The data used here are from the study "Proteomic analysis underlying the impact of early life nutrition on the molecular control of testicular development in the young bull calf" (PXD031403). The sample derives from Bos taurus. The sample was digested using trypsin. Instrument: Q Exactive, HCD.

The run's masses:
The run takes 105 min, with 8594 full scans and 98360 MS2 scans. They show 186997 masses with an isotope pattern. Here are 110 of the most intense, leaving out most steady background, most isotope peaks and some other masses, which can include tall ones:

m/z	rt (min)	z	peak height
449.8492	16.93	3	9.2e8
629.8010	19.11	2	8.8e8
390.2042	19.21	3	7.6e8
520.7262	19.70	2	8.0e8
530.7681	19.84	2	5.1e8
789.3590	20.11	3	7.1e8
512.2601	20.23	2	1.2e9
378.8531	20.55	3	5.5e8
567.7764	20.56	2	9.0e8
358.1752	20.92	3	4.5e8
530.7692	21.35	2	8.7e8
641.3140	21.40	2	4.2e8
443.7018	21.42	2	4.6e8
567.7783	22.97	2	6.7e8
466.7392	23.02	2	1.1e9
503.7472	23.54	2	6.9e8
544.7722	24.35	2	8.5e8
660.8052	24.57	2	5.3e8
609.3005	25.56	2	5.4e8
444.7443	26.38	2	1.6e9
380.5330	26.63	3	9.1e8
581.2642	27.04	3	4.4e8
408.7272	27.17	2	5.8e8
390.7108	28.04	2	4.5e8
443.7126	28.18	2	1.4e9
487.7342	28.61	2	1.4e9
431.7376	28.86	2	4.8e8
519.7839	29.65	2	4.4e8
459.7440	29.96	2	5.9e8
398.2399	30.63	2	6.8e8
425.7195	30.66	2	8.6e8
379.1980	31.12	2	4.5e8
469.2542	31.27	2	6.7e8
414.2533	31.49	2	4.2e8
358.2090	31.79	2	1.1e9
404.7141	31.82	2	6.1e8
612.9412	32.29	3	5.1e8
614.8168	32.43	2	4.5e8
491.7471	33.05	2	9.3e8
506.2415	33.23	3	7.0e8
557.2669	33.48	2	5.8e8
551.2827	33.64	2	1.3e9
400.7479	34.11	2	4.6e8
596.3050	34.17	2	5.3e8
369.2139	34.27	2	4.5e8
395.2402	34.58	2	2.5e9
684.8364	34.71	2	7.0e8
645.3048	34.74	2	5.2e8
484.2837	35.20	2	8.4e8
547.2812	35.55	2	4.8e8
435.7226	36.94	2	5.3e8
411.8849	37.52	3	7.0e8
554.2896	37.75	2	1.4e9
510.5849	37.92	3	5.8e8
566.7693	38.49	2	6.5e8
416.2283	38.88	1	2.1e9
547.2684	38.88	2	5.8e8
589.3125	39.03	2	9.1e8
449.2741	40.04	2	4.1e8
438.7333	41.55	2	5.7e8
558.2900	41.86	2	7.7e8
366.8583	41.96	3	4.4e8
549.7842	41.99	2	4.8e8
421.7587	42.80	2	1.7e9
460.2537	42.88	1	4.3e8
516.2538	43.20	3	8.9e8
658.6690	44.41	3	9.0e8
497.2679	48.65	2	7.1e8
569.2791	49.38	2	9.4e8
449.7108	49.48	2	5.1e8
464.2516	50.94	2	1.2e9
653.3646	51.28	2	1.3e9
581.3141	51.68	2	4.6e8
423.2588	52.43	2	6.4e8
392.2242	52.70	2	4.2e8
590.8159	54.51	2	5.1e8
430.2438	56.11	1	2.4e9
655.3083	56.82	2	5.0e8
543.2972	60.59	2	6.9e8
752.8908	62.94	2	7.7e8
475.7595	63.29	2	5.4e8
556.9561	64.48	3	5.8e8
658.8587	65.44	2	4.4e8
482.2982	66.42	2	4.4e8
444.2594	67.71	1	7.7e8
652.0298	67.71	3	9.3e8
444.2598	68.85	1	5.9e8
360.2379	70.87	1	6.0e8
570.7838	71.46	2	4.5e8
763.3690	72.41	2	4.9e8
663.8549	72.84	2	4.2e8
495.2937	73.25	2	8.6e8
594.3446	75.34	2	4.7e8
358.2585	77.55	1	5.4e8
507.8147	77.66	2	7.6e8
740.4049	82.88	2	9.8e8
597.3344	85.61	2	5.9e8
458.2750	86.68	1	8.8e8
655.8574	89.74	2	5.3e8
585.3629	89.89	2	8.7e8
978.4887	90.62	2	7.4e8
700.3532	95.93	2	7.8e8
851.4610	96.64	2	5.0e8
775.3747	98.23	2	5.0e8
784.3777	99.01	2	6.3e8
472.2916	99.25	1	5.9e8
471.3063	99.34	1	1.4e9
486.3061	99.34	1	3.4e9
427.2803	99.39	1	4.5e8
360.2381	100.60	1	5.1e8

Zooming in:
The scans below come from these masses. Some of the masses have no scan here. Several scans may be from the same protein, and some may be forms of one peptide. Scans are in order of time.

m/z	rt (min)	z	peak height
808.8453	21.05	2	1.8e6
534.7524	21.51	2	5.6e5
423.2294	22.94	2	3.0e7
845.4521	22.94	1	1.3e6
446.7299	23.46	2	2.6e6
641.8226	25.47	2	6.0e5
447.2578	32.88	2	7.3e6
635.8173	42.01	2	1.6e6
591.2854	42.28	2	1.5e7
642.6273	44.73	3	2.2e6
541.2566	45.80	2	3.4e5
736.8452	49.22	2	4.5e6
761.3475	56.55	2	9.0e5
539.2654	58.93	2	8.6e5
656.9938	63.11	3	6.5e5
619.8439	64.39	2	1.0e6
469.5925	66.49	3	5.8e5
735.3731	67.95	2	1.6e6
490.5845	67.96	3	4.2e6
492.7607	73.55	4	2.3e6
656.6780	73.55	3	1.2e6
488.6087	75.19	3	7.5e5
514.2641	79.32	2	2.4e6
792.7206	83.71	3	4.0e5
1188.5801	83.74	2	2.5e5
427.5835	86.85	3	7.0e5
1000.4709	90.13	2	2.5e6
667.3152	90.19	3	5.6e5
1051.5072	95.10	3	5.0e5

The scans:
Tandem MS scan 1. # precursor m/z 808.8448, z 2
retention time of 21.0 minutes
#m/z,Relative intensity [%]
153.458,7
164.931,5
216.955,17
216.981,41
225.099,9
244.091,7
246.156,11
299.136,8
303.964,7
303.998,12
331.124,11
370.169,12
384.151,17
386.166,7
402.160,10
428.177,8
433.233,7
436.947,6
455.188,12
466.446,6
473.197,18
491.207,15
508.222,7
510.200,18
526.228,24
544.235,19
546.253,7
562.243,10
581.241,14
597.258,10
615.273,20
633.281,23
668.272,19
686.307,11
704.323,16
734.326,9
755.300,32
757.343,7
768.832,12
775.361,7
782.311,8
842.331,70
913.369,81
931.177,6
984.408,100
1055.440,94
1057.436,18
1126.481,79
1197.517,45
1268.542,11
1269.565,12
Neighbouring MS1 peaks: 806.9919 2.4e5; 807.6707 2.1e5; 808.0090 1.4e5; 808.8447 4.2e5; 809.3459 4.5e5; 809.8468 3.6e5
Peaks accounted for: no ion series assigned
Proposed sequence: unknown

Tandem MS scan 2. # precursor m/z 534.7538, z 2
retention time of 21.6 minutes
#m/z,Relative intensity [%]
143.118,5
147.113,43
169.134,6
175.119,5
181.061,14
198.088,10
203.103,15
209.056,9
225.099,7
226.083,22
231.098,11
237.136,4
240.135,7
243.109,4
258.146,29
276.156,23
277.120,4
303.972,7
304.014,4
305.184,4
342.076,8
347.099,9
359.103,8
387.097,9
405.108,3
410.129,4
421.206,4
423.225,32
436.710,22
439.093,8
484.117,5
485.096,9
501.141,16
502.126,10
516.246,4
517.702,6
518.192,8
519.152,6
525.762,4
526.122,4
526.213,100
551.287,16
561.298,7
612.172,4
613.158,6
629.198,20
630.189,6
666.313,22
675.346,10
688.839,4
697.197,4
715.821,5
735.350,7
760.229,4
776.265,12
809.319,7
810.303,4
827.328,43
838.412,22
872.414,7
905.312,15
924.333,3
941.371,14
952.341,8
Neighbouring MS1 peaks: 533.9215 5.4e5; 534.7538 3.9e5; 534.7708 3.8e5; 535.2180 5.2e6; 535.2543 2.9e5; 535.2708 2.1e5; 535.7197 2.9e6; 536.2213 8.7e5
Peaks accounted for:
- 175.119: y1 +R
- 561.298: y5
- 675.346: y6 +N
- 838.412: y7 +Y
- 231.098: b2 +TE
- 203.103: a2
Proposed sequence: TEYNSVAER
Conf.: 0.90
From: Structural maintenance of chromosomes protein (SMC4, E1BMZ9)

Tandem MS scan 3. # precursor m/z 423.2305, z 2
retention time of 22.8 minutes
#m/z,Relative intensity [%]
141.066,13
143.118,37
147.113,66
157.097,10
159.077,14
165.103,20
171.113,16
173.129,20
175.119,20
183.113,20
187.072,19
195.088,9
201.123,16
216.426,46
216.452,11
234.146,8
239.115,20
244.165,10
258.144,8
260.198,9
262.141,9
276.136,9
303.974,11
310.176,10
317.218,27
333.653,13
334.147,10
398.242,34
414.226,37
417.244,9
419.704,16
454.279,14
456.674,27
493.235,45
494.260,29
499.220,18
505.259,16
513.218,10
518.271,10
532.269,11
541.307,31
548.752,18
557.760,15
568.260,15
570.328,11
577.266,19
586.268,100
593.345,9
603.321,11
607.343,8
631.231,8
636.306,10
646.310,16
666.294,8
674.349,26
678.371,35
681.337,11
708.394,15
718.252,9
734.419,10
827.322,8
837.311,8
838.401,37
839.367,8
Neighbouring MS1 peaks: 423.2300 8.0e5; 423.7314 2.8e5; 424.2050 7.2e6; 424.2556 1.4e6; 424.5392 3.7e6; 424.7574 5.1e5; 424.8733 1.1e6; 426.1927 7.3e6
Peaks accounted for:
- 147.113: y1 +K
- 310.176: y2 +Y
- 494.260: y4 +PS
- 607.343: y5 +L
- 708.394: y6 +T
- 239.115: b2 +HT
- 518.271: b5-H2O
- 681.337: b6-H2O
- 414.226: precursor-H2O^2+
Proposed sequence: HTLPSYK
Conf.: 0.99
From: PDZ domain-containing protein 8 (PDZD8, E1BPC2)

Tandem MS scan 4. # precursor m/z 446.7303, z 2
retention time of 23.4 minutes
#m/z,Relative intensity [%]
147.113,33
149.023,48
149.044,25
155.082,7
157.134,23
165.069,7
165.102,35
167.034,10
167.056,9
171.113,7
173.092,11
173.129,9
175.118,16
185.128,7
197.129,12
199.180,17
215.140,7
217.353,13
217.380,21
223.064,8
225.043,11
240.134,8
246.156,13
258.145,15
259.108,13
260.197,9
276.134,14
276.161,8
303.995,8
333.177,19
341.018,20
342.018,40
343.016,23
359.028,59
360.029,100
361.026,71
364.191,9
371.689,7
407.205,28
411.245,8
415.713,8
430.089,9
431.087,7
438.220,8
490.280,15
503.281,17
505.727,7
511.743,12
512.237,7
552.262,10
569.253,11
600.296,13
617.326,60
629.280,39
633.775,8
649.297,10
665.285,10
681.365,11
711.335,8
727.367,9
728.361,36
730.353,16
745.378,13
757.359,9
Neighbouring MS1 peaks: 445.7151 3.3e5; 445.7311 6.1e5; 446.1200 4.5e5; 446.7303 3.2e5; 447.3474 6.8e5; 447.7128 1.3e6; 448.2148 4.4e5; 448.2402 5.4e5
Peaks accounted for:
- 147.113: y1 +K
- 333.177: y3 +GE
- 503.281: y5 +GI
- 617.326: y6 +N
- 745.378: y7 +Q
- 276.134: b2 +FQ
- 258.145: y2-H2O
- 600.296: y6-NH3
- 727.367: y7-H2O
- 728.361: y7-NH3
- 364.191: y7-H2O^2+
- 259.108: b2-NH3
- 438.220: precursor-NH3^2+
Proposed sequence: FQNGIGEK
Conf.: 0.99
From: Peroxisomal carnitine O-octanoyltransferase (CROT, O19094)

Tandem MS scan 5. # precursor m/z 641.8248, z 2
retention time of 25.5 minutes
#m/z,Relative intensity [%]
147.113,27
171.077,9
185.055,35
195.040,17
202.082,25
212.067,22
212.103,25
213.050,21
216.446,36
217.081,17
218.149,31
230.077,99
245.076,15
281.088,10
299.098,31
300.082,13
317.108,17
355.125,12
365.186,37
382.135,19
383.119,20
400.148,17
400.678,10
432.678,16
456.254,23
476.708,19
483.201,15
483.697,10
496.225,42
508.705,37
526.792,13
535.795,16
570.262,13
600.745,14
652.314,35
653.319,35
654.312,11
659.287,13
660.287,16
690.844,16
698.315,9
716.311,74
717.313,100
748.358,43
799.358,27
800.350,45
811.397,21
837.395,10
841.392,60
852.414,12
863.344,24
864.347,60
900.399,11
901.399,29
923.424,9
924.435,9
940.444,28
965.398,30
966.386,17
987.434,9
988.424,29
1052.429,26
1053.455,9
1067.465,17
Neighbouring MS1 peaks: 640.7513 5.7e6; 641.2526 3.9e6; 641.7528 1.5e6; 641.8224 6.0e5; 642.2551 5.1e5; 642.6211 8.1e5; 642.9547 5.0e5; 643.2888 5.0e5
Peaks accounted for:
- 147.113: y1 +K
- 570.262: y5
- 698.315: y6 +Q
- 811.397: y7 +L
- 940.444: y8 +E
- 923.424: y8-NH3
- 212.103: b3-H2O
- 924.435: y8-NH3 13C
Proposed sequence: GTAIELQGHNDK
Conf.: 0.90
From: WD repeat and FYVE domain containing 2 (WDFY2, F6Q6E3)
Likely also present: DNSTM[Oxidation]GYMM[Oxidation]AK [z=2] - y2 218.149, b2 230.077, b3 317.108, y3 365.186, y4 496.225, y5 659.287, y6 716.311, y7 863.344

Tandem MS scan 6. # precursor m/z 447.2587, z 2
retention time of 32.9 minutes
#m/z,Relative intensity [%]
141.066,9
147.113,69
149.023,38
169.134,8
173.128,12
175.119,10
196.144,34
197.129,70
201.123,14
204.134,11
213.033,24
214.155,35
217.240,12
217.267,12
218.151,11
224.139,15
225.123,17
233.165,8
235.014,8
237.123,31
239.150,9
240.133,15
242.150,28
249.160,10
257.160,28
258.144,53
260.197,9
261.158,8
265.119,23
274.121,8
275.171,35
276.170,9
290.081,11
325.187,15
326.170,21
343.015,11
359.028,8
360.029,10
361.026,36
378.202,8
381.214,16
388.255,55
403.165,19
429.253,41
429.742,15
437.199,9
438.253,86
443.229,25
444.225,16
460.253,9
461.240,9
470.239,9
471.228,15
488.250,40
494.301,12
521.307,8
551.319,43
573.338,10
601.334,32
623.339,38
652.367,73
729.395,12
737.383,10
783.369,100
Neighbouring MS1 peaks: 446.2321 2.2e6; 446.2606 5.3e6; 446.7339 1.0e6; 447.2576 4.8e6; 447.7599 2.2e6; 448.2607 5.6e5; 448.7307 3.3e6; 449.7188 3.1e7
Peaks accounted for:
- 147.113: y1 +K
- 275.171: y2 +Q
- 388.255: y3 +I
- 551.319: y4 +Y
- 652.367: y5 +T
- 242.150: b2 +QL
- 257.160: y2-H2O
- 258.144: y2-NH3
- 224.139: b2-H2O
- 225.123: b2-NH3
- 325.187: b3-H2O
- 326.170: b3-NH3
- 488.250: b4-H2O
- 601.334: b5-H2O
- 729.395: b6-H2O
- 214.155: a2
- 438.253: precursor-H2O^2+
- 237.123: int TY-CO
- 265.119: int TY
- 378.202: int LTY
Proposed sequence: QLTYIQK
Conf.: 0.99
From: Peroxisomal carnitine O-octanoyltransferase (CROT, O19094)

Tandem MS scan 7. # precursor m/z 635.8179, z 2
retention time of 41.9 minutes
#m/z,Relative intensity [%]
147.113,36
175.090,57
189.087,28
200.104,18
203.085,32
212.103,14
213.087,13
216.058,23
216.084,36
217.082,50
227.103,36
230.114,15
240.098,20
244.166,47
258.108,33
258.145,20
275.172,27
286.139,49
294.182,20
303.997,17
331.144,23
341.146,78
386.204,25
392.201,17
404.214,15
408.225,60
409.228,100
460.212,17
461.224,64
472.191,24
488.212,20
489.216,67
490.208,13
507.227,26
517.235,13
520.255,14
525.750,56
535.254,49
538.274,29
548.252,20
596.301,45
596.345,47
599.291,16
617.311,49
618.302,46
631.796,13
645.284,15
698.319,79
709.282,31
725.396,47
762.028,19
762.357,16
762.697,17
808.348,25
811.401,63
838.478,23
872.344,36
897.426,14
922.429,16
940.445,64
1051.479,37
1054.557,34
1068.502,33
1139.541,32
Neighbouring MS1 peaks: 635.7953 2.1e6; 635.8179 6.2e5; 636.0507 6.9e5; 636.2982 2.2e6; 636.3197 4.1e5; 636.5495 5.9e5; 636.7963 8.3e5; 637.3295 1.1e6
Peaks accounted for:
- 596.345: y6
- 725.396: y7 +E
- 838.478: y8 +I
- 1054.557: y10 +SE
- 217.082: b2 +SE
- 189.087: a2
Proposed sequence: SESEIEPGLGPR
Conf.: 0.90
From: LAS1 like ribosome biogenesis factor (LAS1L, A0AAA9SQQ3)

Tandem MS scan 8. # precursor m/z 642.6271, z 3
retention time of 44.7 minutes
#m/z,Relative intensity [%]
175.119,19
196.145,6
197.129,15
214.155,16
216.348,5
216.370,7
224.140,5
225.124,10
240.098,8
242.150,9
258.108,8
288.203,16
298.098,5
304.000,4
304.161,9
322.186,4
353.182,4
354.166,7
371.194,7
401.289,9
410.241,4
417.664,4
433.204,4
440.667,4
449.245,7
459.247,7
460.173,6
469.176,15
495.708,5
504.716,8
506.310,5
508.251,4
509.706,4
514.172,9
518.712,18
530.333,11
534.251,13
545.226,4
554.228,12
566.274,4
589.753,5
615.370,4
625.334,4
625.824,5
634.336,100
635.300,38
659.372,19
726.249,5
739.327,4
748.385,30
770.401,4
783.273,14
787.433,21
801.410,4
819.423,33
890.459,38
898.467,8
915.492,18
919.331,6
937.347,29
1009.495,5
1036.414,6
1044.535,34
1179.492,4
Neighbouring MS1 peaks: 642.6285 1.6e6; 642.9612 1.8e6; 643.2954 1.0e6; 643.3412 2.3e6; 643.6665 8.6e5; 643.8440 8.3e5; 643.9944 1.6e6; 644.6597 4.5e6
Peaks accounted for:
- 175.119: y1 +R
- 304.161: y2 +E
- 433.204: y3 +E
- 534.251: y4 +T
- 635.300: y5 +T
- 748.385: y6 +L
- 819.423: y7 +A
- 890.459: y8 +A
- 298.098: b2 +C[Carbamidomethyl]H
- 514.172: b4 +SE
- 726.249: b6 +PD
- 783.273: b7 +G
- 440.667: b8^2+ +P
- 937.347: b9 +G
- 469.176: b9^2+
- 1036.414: b10 +V
- 518.712: b10^2+
- 554.228: b11^2+ +A
- 589.753: b12^2+ +A
- 801.410: y7-H2O
- 919.331: b9-H2O
- 460.173: b9-H2O^2+
- 509.706: b10-H2O^2+
- 545.226: b11-H2O^2+
Proposed sequence: C[Carbamidomethyl]HSEPDGPGVAALTTEER
Conf.: 0.99
From: Peroxisomal carnitine O-octanoyltransferase (CROT, O19094)
Likely also present: QLEQQEEILR [z=2] - b2 242.150, y2 288.203, b3 371.194, y3 401.289, y4 530.333, y5 659.372, y6 787.433, y7 915.492, y8 1044.535

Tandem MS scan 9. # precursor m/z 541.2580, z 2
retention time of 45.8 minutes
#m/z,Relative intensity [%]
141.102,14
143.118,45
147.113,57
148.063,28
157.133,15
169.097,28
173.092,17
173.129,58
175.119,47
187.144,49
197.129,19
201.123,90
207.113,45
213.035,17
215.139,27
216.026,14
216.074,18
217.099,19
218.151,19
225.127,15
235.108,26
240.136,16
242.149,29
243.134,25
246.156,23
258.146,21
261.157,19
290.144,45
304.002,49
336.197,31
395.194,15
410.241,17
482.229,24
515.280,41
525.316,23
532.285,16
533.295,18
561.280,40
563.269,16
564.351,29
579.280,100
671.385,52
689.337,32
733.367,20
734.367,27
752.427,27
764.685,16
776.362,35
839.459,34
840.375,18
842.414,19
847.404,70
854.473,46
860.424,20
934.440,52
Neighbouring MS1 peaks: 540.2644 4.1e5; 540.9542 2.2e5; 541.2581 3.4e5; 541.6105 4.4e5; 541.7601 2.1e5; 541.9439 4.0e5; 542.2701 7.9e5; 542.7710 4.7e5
Peaks accounted for:
- 175.119: y1 +R
- 246.156: y2 +A
- 561.280: y4 +WE
- 689.337: y5 +Q
- 776.362: y6 +S
- 847.404: y7 +A
- 934.440: y8 +S
- 235.108: b2 +FS
- 217.099: b2-H2O
- 207.113: a2
Proposed sequence: FSASQWEAR
Conf.: 0.99
From: LAS1 like ribosome biogenesis factor (LAS1L, A0AAA9SQQ3)

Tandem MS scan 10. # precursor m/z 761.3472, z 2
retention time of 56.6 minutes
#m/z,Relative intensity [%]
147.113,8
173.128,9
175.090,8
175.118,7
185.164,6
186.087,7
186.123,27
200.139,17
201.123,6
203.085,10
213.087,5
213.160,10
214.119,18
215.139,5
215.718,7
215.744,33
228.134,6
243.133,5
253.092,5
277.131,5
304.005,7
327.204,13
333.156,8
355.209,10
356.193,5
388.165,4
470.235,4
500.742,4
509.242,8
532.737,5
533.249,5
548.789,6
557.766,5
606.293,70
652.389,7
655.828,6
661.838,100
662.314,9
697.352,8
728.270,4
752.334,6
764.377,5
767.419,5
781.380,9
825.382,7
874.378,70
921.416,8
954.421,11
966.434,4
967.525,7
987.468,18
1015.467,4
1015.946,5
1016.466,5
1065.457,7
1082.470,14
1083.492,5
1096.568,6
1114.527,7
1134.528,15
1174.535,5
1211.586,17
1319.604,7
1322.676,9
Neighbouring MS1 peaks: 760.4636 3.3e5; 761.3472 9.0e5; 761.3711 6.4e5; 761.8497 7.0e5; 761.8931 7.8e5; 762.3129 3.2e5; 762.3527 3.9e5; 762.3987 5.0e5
Peaks accounted for:
- 147.113: y1 +K
- 874.378: y7
- 987.468: y8 +L
- 1134.528: y9 +F
- 1319.604: y11 +GQ
- 203.085: b2 +AM
- 388.165: b4 +GQ
- 175.090: a2
- 752.334: precursor-H2O^2+
- 333.156: int GQF
- 728.270: int PDEEQE
Proposed sequence: AMGQFLPDEEQEK
Conf.: 0.99
From: LAS1 like ribosome biogenesis factor (LAS1L, A0AAA9SQQ3)
Likely also present: SLPEETVDHIVQR [z=2] - y1 175.118, b2 201.123, y5 652.389, y6 767.419, y8 967.525, y9 1096.568, y11 1322.676

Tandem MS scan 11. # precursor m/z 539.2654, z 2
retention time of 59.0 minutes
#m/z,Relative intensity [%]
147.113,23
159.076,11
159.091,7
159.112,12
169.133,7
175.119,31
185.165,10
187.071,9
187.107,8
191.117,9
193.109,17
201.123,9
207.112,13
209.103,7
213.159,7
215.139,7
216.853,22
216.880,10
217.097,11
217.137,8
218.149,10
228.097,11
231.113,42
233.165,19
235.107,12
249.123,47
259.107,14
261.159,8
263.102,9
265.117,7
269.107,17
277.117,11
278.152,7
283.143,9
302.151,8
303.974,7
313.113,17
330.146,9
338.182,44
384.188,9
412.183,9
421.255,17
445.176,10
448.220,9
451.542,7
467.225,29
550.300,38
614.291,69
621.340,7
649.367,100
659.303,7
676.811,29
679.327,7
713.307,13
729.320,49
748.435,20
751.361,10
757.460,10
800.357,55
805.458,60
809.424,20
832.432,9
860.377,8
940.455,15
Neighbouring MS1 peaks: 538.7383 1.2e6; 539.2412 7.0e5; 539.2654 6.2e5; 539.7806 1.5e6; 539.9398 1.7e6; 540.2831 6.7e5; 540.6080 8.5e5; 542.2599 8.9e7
Peaks accounted for:
- 147.113: y1 +K
- 218.149: y2 +A
- 809.424: y7
- 940.455: y8 +M
- 269.107: b2 +HM
- 713.307: b6
- 860.377: b7 +F
- 201.123: y2-NH3
Proposed sequence: HMMLEAFAK
Conf.: 0.90
From: Peroxisomal carnitine O-octanoyltransferase (CROT, O19094)
Likely also present: EFADFEYR [z=2] - y1 175.119, b2 277.117, y2 338.182, y3 467.225, y4 614.291, y5 729.320, y6 800.357

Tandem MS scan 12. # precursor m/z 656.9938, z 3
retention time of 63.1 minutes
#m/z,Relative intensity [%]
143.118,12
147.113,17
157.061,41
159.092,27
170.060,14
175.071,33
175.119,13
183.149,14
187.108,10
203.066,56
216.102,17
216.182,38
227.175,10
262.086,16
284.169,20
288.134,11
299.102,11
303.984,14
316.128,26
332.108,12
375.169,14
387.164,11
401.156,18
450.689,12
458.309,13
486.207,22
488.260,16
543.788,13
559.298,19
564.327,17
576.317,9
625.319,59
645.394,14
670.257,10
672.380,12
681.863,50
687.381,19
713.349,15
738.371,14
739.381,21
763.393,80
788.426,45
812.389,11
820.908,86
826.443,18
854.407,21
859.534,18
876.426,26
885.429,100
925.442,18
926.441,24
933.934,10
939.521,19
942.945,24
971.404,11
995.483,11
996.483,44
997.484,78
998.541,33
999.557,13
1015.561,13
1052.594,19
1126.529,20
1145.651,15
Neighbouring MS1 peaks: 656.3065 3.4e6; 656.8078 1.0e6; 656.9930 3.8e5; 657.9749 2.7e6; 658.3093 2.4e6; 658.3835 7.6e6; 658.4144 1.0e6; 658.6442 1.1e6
Peaks accounted for:
- 175.119: y1 +R
- 458.309: y4 +IGI
- 687.381: y7 +GGD
- 788.426: y8 +T
- 670.257: b6
- 401.156: b7^2+ +M
- 450.689: b8^2+ +V
- 971.404: b9 +A
- 486.207: b9^2+
Proposed sequence: PSSM[Oxidation]NHMVAPITGGDIGIR
Conf.: 0.65
Next best: PSSMNHM[Oxidation]VAPITGGDIGIR, 0.10; P[Oxidation]SSMNHMVAPITGGDIGIR, 0.10
The site of the modification is ambiguous.
From: Syndecan binding protein (SDCBP, A0AAA9SP21)

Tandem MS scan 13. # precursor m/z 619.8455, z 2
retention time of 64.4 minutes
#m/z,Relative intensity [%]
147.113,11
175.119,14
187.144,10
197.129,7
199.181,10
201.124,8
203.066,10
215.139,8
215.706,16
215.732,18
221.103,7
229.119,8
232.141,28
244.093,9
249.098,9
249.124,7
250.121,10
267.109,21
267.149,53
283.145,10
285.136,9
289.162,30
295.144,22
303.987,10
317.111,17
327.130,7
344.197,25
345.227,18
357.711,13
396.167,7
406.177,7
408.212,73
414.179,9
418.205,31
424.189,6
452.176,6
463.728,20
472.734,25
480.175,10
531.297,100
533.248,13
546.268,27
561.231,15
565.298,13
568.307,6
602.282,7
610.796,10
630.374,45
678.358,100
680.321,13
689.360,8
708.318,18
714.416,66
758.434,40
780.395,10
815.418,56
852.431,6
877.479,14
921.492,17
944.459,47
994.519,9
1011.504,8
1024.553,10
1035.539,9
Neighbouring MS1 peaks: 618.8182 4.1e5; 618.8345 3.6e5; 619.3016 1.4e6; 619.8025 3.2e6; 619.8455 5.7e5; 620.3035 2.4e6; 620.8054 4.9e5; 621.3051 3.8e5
Peaks accounted for:
- 147.113: y1 +K
- 714.416: y7
- 357.711: y7^2+
- 877.479: y8 +Y
- 1024.553: y9 +F
- 215.139: b2 +LT
- 197.129: b2-H2O
- 344.197: b3-H2O
- 187.144: a2
Proposed sequence: LTFYPGSQVVK
Conf.: 0.90
From: Arylsulfatase K (ARSK, Q148F3)

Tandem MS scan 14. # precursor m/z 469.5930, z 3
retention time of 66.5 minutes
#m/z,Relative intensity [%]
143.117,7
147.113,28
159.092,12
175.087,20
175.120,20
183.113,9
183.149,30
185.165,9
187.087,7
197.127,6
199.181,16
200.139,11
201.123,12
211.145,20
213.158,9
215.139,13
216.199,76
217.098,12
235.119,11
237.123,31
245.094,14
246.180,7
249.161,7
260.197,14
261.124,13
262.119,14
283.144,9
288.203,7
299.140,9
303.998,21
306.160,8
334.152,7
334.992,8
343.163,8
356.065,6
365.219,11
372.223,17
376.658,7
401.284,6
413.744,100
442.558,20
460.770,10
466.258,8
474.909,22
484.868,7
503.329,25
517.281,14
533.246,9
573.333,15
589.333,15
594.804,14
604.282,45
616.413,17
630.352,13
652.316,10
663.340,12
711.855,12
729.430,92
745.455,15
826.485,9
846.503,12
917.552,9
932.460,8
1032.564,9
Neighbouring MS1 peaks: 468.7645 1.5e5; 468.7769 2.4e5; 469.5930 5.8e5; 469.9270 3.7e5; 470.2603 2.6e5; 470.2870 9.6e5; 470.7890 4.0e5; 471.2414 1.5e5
Peaks accounted for:
- 147.113: y1 +K
- 503.329: y4 +SIR
- 616.413: y5 +L
- 745.455: y6 +E
- 846.503: y7 +T
- 917.552: y8 +A
- 1032.564: y9 +D
- 573.333: y10^2+ +L
- 630.352: y11^2+ +N
- 262.119: b2 +FN
- 200.139: y3-NH3^2+
- 245.094: b2-NH3
Proposed sequence: FNLDATELSIRK
Conf.: 0.99
From: STX6 protein (STX6, A2VE18)

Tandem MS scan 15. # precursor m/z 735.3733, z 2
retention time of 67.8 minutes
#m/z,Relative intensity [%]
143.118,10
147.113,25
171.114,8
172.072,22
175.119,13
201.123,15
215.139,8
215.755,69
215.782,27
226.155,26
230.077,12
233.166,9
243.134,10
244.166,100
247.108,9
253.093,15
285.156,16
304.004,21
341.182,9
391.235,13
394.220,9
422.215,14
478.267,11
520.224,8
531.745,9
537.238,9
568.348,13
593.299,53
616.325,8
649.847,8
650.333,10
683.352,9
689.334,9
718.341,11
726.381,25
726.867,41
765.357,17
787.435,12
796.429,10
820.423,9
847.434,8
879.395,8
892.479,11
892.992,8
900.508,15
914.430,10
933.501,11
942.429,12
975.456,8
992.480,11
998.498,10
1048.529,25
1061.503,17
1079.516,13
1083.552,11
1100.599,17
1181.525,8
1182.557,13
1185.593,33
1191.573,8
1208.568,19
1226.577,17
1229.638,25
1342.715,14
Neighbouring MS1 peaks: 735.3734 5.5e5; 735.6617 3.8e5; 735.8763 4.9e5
Peaks accounted for:
- 147.113: y1 +K
- 244.166: y2 +P
- 391.235: y3 +F
- 478.267: y4 +S
- 820.423: y7 +DNI
- 933.501: y8 +L
- 1048.529: y9 +D
- 1185.593: y10 +H
- 593.299: y10^2+
- 649.847: y11^2+ +I
- 172.072: b2 +NG
- 285.156: b3 +I
- 422.215: b4 +H
- 537.238: b5 +D
- 650.333: b6 +L
- 765.357: b7 +D
- 879.395: b8 +N
- 992.480: b9 +I
- 1079.516: b10 +S
- 1226.577: b11 +F
- 226.155: y2-H2O
- 975.456: b9-NH3
- 1061.503: b10-H2O
- 531.745: b10-NH3^2+
- 1208.568: b11-H2O
- 394.220: a4
- 726.867: precursor-NH3^2+
- 143.118: int GI-CO
- 171.114: int GI
- 201.123: int IS
- 230.077: int DN
- 253.093: int HD
Proposed sequence: NGIHDLDNISFPK
Conf.: 0.99
From: Proteasome subunit beta type-2 (PSMB2, Q5E9K0)

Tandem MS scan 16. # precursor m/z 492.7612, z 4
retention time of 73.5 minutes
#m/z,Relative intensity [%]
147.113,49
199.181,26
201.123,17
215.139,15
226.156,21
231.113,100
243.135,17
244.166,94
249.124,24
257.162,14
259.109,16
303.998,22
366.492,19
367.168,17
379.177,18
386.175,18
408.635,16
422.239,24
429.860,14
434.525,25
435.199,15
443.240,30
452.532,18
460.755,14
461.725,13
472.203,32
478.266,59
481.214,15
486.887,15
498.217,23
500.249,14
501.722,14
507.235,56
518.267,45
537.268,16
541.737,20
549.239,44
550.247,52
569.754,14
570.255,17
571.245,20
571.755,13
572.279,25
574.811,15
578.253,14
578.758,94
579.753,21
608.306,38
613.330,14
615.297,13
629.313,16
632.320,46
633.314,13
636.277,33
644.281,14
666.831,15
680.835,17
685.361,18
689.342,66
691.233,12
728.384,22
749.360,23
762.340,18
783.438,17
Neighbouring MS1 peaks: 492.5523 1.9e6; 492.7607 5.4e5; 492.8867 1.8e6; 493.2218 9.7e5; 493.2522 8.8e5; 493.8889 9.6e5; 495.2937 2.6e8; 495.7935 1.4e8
Compared with scan 15, the neutral mass is about 498.28 Da heavier. Recurring here: scan 15's y1, y2 and y4. Shifted by that mass: scan 15's b3 to 783.438 (b7 here).
Peaks accounted for:
- 147.113: y1 +K
- 244.166: y2 +P
- 478.266: y4 +SF
- 613.330: b5
- 783.438: b7 +GI
- 460.755: b8^2+ +H
- 518.267: b9^2+ +D
- 574.811: b10^2+ +L
- 632.320: b11^2+ +D
- 689.342: b12^2+ +N
- 226.156: y2-H2O
- 680.835: b12-NH3^2+
- 199.181: a2
- 500.249: int IDRN[Deamidated]
Proposed sequence: IIDRN[Deamidated]GIHDLDNISFPK
Conf.: 0.95
From: Proteasome subunit beta type-2 (PSMB2, Q5E9K0)

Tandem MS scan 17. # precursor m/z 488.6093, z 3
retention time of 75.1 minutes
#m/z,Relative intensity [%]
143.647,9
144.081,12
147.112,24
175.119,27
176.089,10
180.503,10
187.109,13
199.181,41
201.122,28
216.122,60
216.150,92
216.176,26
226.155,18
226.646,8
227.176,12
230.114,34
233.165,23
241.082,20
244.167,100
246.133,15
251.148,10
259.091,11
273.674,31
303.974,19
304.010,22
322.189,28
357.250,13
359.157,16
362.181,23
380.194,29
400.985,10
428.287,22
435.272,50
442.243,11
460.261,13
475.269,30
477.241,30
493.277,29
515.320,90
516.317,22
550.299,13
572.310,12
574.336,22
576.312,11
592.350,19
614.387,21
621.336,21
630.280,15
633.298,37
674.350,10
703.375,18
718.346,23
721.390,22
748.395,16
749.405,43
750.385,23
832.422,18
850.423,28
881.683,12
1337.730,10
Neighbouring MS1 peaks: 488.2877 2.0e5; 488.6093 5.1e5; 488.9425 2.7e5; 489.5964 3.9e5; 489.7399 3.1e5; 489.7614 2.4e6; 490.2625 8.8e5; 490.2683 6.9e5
Peaks accounted for:
- 147.112: y1 +K
- 244.167: y2 +P
- 357.250: y3 +L
- 428.287: y4 +A
- 515.320: y5 +S
- 614.387: y6 +V
- 380.194: b3 +ELH
- 493.277: b4 +L
- 592.350: b5 +V
- 721.390: b6 +E
- 850.423: b7 +E
- 226.155: y2-H2O
- 362.181: b3-H2O
- 475.269: b4-H2O
- 574.336: b5-H2O
- 703.375: b6-H2O
- 832.422: b7-H2O
Proposed sequence: ELHLVEEVSALPK
Conf.: 0.99
From: PDZ domain-containing protein 8 (PDZD8, E1BPC2)

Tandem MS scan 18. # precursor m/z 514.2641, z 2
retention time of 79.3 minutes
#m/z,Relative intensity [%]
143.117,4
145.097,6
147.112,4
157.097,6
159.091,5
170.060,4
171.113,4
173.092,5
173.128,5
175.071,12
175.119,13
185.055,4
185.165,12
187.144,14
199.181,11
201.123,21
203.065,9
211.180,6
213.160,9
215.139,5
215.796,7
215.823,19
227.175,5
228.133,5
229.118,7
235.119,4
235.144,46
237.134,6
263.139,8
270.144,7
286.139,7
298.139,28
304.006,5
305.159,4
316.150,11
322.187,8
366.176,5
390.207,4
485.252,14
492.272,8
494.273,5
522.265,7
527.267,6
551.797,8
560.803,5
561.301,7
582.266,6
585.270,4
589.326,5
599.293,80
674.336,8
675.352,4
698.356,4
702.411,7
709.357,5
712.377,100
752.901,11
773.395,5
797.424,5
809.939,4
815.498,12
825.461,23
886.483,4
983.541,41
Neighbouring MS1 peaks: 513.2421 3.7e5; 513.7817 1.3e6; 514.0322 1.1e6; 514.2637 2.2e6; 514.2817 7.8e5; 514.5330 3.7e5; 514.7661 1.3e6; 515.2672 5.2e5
Peaks accounted for:
- 175.119: y1 +R
- 322.187: y2 +F
- 485.252: y3 +Y
- 599.293: y4 +N
- 712.377: y5 +I
- 825.461: y6 +I
- 203.065: b2 +DS
- 316.150: b3 +I
- 305.159: y2-NH3
- 582.266: y4-NH3
- 185.055: b2-H2O
- 298.139: b3-H2O
- 175.071: a2
- 173.128: int SI-CO
- 199.181: int II-CO
- 201.123: int SI
- 227.175: int II
- 228.133: int IN
Proposed sequence: DSIINYFR
Conf.: 0.99
From: Peroxisomal carnitine O-octanoyltransferase (CROT, O19094)
Likely also present: YVATLGVEVHPLVFHTNR [z=4] - b2 263.139, y3 390.207, y4 527.267, y5 674.336, y7 886.483, y8 983.541

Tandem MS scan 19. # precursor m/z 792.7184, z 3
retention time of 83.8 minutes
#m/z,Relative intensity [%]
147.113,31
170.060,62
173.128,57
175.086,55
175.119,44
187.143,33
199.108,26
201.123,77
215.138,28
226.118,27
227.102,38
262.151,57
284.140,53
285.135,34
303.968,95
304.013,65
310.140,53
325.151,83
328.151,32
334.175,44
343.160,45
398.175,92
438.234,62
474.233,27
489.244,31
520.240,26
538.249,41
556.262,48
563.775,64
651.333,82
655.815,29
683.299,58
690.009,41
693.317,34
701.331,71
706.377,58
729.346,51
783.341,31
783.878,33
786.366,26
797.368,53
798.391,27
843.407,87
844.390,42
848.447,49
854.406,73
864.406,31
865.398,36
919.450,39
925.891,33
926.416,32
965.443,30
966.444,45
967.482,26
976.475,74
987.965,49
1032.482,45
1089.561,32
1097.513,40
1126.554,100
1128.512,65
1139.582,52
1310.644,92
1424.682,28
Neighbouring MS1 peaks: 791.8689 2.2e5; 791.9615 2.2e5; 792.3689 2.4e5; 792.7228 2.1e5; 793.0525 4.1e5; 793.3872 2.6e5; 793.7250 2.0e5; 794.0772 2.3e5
Peaks accounted for:
- 175.119: y1 +R
- 262.151: y2 +S
- 474.233: y4 +PD
- 729.346: y7 +PGT
- 786.366: y8 +G
- 843.407: y9 +G
- 1126.554: y12 +PSV
- 563.775: y12^2+
- 1310.644: y14 +PS
- 655.815: y14^2+
- 1424.682: y15 +N
- 854.406: y17^2+ +PW
- 556.262: b5
- 797.368: y16-NH3^2+
- 538.249: b5-H2O
- 651.333: b6-H2O
- 201.123: a2
- 310.140: int PET-H2O
- 328.151: int PET
Proposed sequence: DLPETIPWNPSPSVGGPGTPDSR
Conf.: 0.99
From: Serine/threonine-protein kinase N1 (PKN1, A1A4I4)

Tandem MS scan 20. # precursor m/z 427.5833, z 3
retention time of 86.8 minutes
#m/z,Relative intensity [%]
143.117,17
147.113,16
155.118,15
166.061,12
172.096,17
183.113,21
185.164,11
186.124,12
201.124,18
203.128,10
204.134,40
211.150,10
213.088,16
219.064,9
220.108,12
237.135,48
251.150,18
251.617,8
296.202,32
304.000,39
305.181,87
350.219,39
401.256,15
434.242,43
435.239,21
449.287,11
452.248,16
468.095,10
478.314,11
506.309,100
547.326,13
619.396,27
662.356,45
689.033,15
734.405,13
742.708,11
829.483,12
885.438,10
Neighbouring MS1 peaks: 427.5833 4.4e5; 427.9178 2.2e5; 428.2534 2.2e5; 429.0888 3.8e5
Peaks accounted for: no ion series assigned
Proposed sequence: no confident match

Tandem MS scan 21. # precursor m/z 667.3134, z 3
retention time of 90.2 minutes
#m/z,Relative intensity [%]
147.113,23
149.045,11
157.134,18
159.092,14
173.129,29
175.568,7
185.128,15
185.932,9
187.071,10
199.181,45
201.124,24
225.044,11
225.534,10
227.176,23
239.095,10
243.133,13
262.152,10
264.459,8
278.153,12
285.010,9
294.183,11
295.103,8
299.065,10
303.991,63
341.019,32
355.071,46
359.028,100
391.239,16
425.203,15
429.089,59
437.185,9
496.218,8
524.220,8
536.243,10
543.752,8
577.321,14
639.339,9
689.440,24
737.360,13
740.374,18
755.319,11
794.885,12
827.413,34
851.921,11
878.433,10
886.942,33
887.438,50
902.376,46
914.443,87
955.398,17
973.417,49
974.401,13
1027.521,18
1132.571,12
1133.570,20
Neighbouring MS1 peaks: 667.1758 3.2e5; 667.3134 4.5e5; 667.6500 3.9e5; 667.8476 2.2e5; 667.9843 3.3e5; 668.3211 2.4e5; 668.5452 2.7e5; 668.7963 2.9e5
Peaks accounted for:
- 147.113: y1 +K
- 278.153: y2 +M
- 391.239: y3 +L
- 577.321: y4 +W
- 740.374: y5 +Y
- 827.413: y6 +S
- 914.443: y7 +S
- 1027.521: y8 +L
- 902.376: b9
- 973.417: b10 +A
- 755.319: b8-H2O
- 955.398: b10-H2O
- 437.185: int SYW
- 159.092: immonium W
Proposed sequence: TPVSEDSGEALSSYWLMK
Conf.: 0.98
From: Thymocyte nuclear protein 1 (THYN1, A0AAA9TG00)

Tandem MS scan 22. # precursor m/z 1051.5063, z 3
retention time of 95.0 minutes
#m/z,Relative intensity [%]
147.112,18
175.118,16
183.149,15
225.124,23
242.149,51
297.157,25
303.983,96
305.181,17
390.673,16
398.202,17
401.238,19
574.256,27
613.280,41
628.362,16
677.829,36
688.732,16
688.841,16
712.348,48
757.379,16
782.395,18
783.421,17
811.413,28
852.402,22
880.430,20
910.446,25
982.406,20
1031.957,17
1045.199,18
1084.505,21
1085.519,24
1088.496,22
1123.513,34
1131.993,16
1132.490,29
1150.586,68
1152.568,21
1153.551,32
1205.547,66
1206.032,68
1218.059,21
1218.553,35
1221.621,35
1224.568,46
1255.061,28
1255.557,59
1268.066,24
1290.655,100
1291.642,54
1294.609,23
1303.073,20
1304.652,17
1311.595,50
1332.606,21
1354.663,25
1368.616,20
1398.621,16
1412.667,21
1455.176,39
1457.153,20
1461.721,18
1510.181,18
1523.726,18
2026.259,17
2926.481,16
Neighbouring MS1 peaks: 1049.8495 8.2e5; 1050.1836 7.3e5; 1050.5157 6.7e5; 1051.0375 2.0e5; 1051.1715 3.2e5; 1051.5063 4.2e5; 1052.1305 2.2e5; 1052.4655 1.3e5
Peaks accounted for:
- 147.112: y1 +K
- 305.181: y3 +SA
- 782.395: y7
- 1224.568: y11
- 1131.993: y20^2+
- 1255.061: y22^2+ +VF
- 1311.595: y23^2+ +L
- 1455.176: y26^2+ +SSL
- 242.149: b2 +IQ
- 225.124: b2-NH3
- 398.202: b4-H2O
- 401.238: int SSLL
- 1132.490: y20^2+ 13C
- 1255.557: y22^2+ 13C
Proposed sequence: IQSSLLVFC[Carbamidomethyl]LDDDSPHVTPEDYSQVSAK as its M+2 isotope
Conf.: 0.90
From: Peroxisomal carnitine O-octanoyltransferase (CROT, O19094)

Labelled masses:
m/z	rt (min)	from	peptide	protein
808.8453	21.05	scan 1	unknown	-
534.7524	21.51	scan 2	TEYNSVAER	SMC4
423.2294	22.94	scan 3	HTLPSYK	PDZD8
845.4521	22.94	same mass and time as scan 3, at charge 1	HTLPSYK	PDZD8
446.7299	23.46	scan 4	FQNGIGEK	CROT
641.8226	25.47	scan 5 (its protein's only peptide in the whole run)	GTAIELQGHNDK	WDFY2 (rests on one peptide)
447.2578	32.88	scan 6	QLTYIQK	CROT
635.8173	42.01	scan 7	SESEIEPGLGPR	LAS1L
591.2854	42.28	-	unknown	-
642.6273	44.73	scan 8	C[Carbamidomethyl]HSEPDGPGVAALTTEER	CROT
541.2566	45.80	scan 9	FSASQWEAR	LAS1L
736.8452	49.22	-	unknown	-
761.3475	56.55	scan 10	AMGQFLPDEEQEK	LAS1L
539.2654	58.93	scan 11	HMMLEAFAK	CROT
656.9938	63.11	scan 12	PSSM[Oxidation]NHMVAPITGGDIGIR (site uncertain)	SDCBP
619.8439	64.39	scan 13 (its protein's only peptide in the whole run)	LTFYPGSQVVK	ARSK (rests on one peptide)
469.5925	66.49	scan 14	FNLDATELSIRK	STX6
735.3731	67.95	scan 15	NGIHDLDNISFPK	PSMB2
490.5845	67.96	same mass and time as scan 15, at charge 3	NGIHDLDNISFPK	PSMB2
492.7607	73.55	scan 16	IIDRN[Deamidated]GIHDLDNISFPK	PSMB2
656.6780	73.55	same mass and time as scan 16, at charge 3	IIDRN[Deamidated]GIHDLDNISFPK	PSMB2
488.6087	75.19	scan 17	ELHLVEEVSALPK	PDZD8
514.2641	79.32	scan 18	DSIINYFR	CROT
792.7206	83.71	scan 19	DLPETIPWNPSPSVGGPGTPDSR	PKN1
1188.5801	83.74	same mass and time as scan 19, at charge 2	DLPETIPWNPSPSVGGPGTPDSR	PKN1
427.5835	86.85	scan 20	unknown	-
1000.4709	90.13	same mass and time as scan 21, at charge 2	TPVSEDSGEALSSYWLMK	THYN1
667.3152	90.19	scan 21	TPVSEDSGEALSSYWLMK	THYN1
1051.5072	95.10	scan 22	IQSSLLVFC[Carbamidomethyl]LDDDSPHVTPEDYSQVSAK as its M+2 isotope	CROT

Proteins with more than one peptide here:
- Scans 3 and 17: 2 peptides of PDZ domain-containing protein 8 (PDZD8, E1BPC2). These scans cover residues 283-289 and 814-826 of its 1154 residues.
- Scans 4, 6, 8, 11, 18 and 22: 6 peptides of Peroxisomal carnitine O-octanoyltransferase (CROT, O19094). These scans cover residues 58-65, 174-181, 220-226, 228-245, 269-296 and 481-489 of its 612 residues.
- Scans 7, 9 and 10: 3 peptides of LAS1 like ribosome biogenesis factor (LAS1L, A0AAA9SQQ3). These scans cover residues 52-63, 492-500 and 539-551 of its 790 residues.
- Scans 15 and 16: 2 peptides of Proteasome subunit beta type-2 (PSMB2, Q5E9K0). These scans cover residues 182-198 of its 201 residues.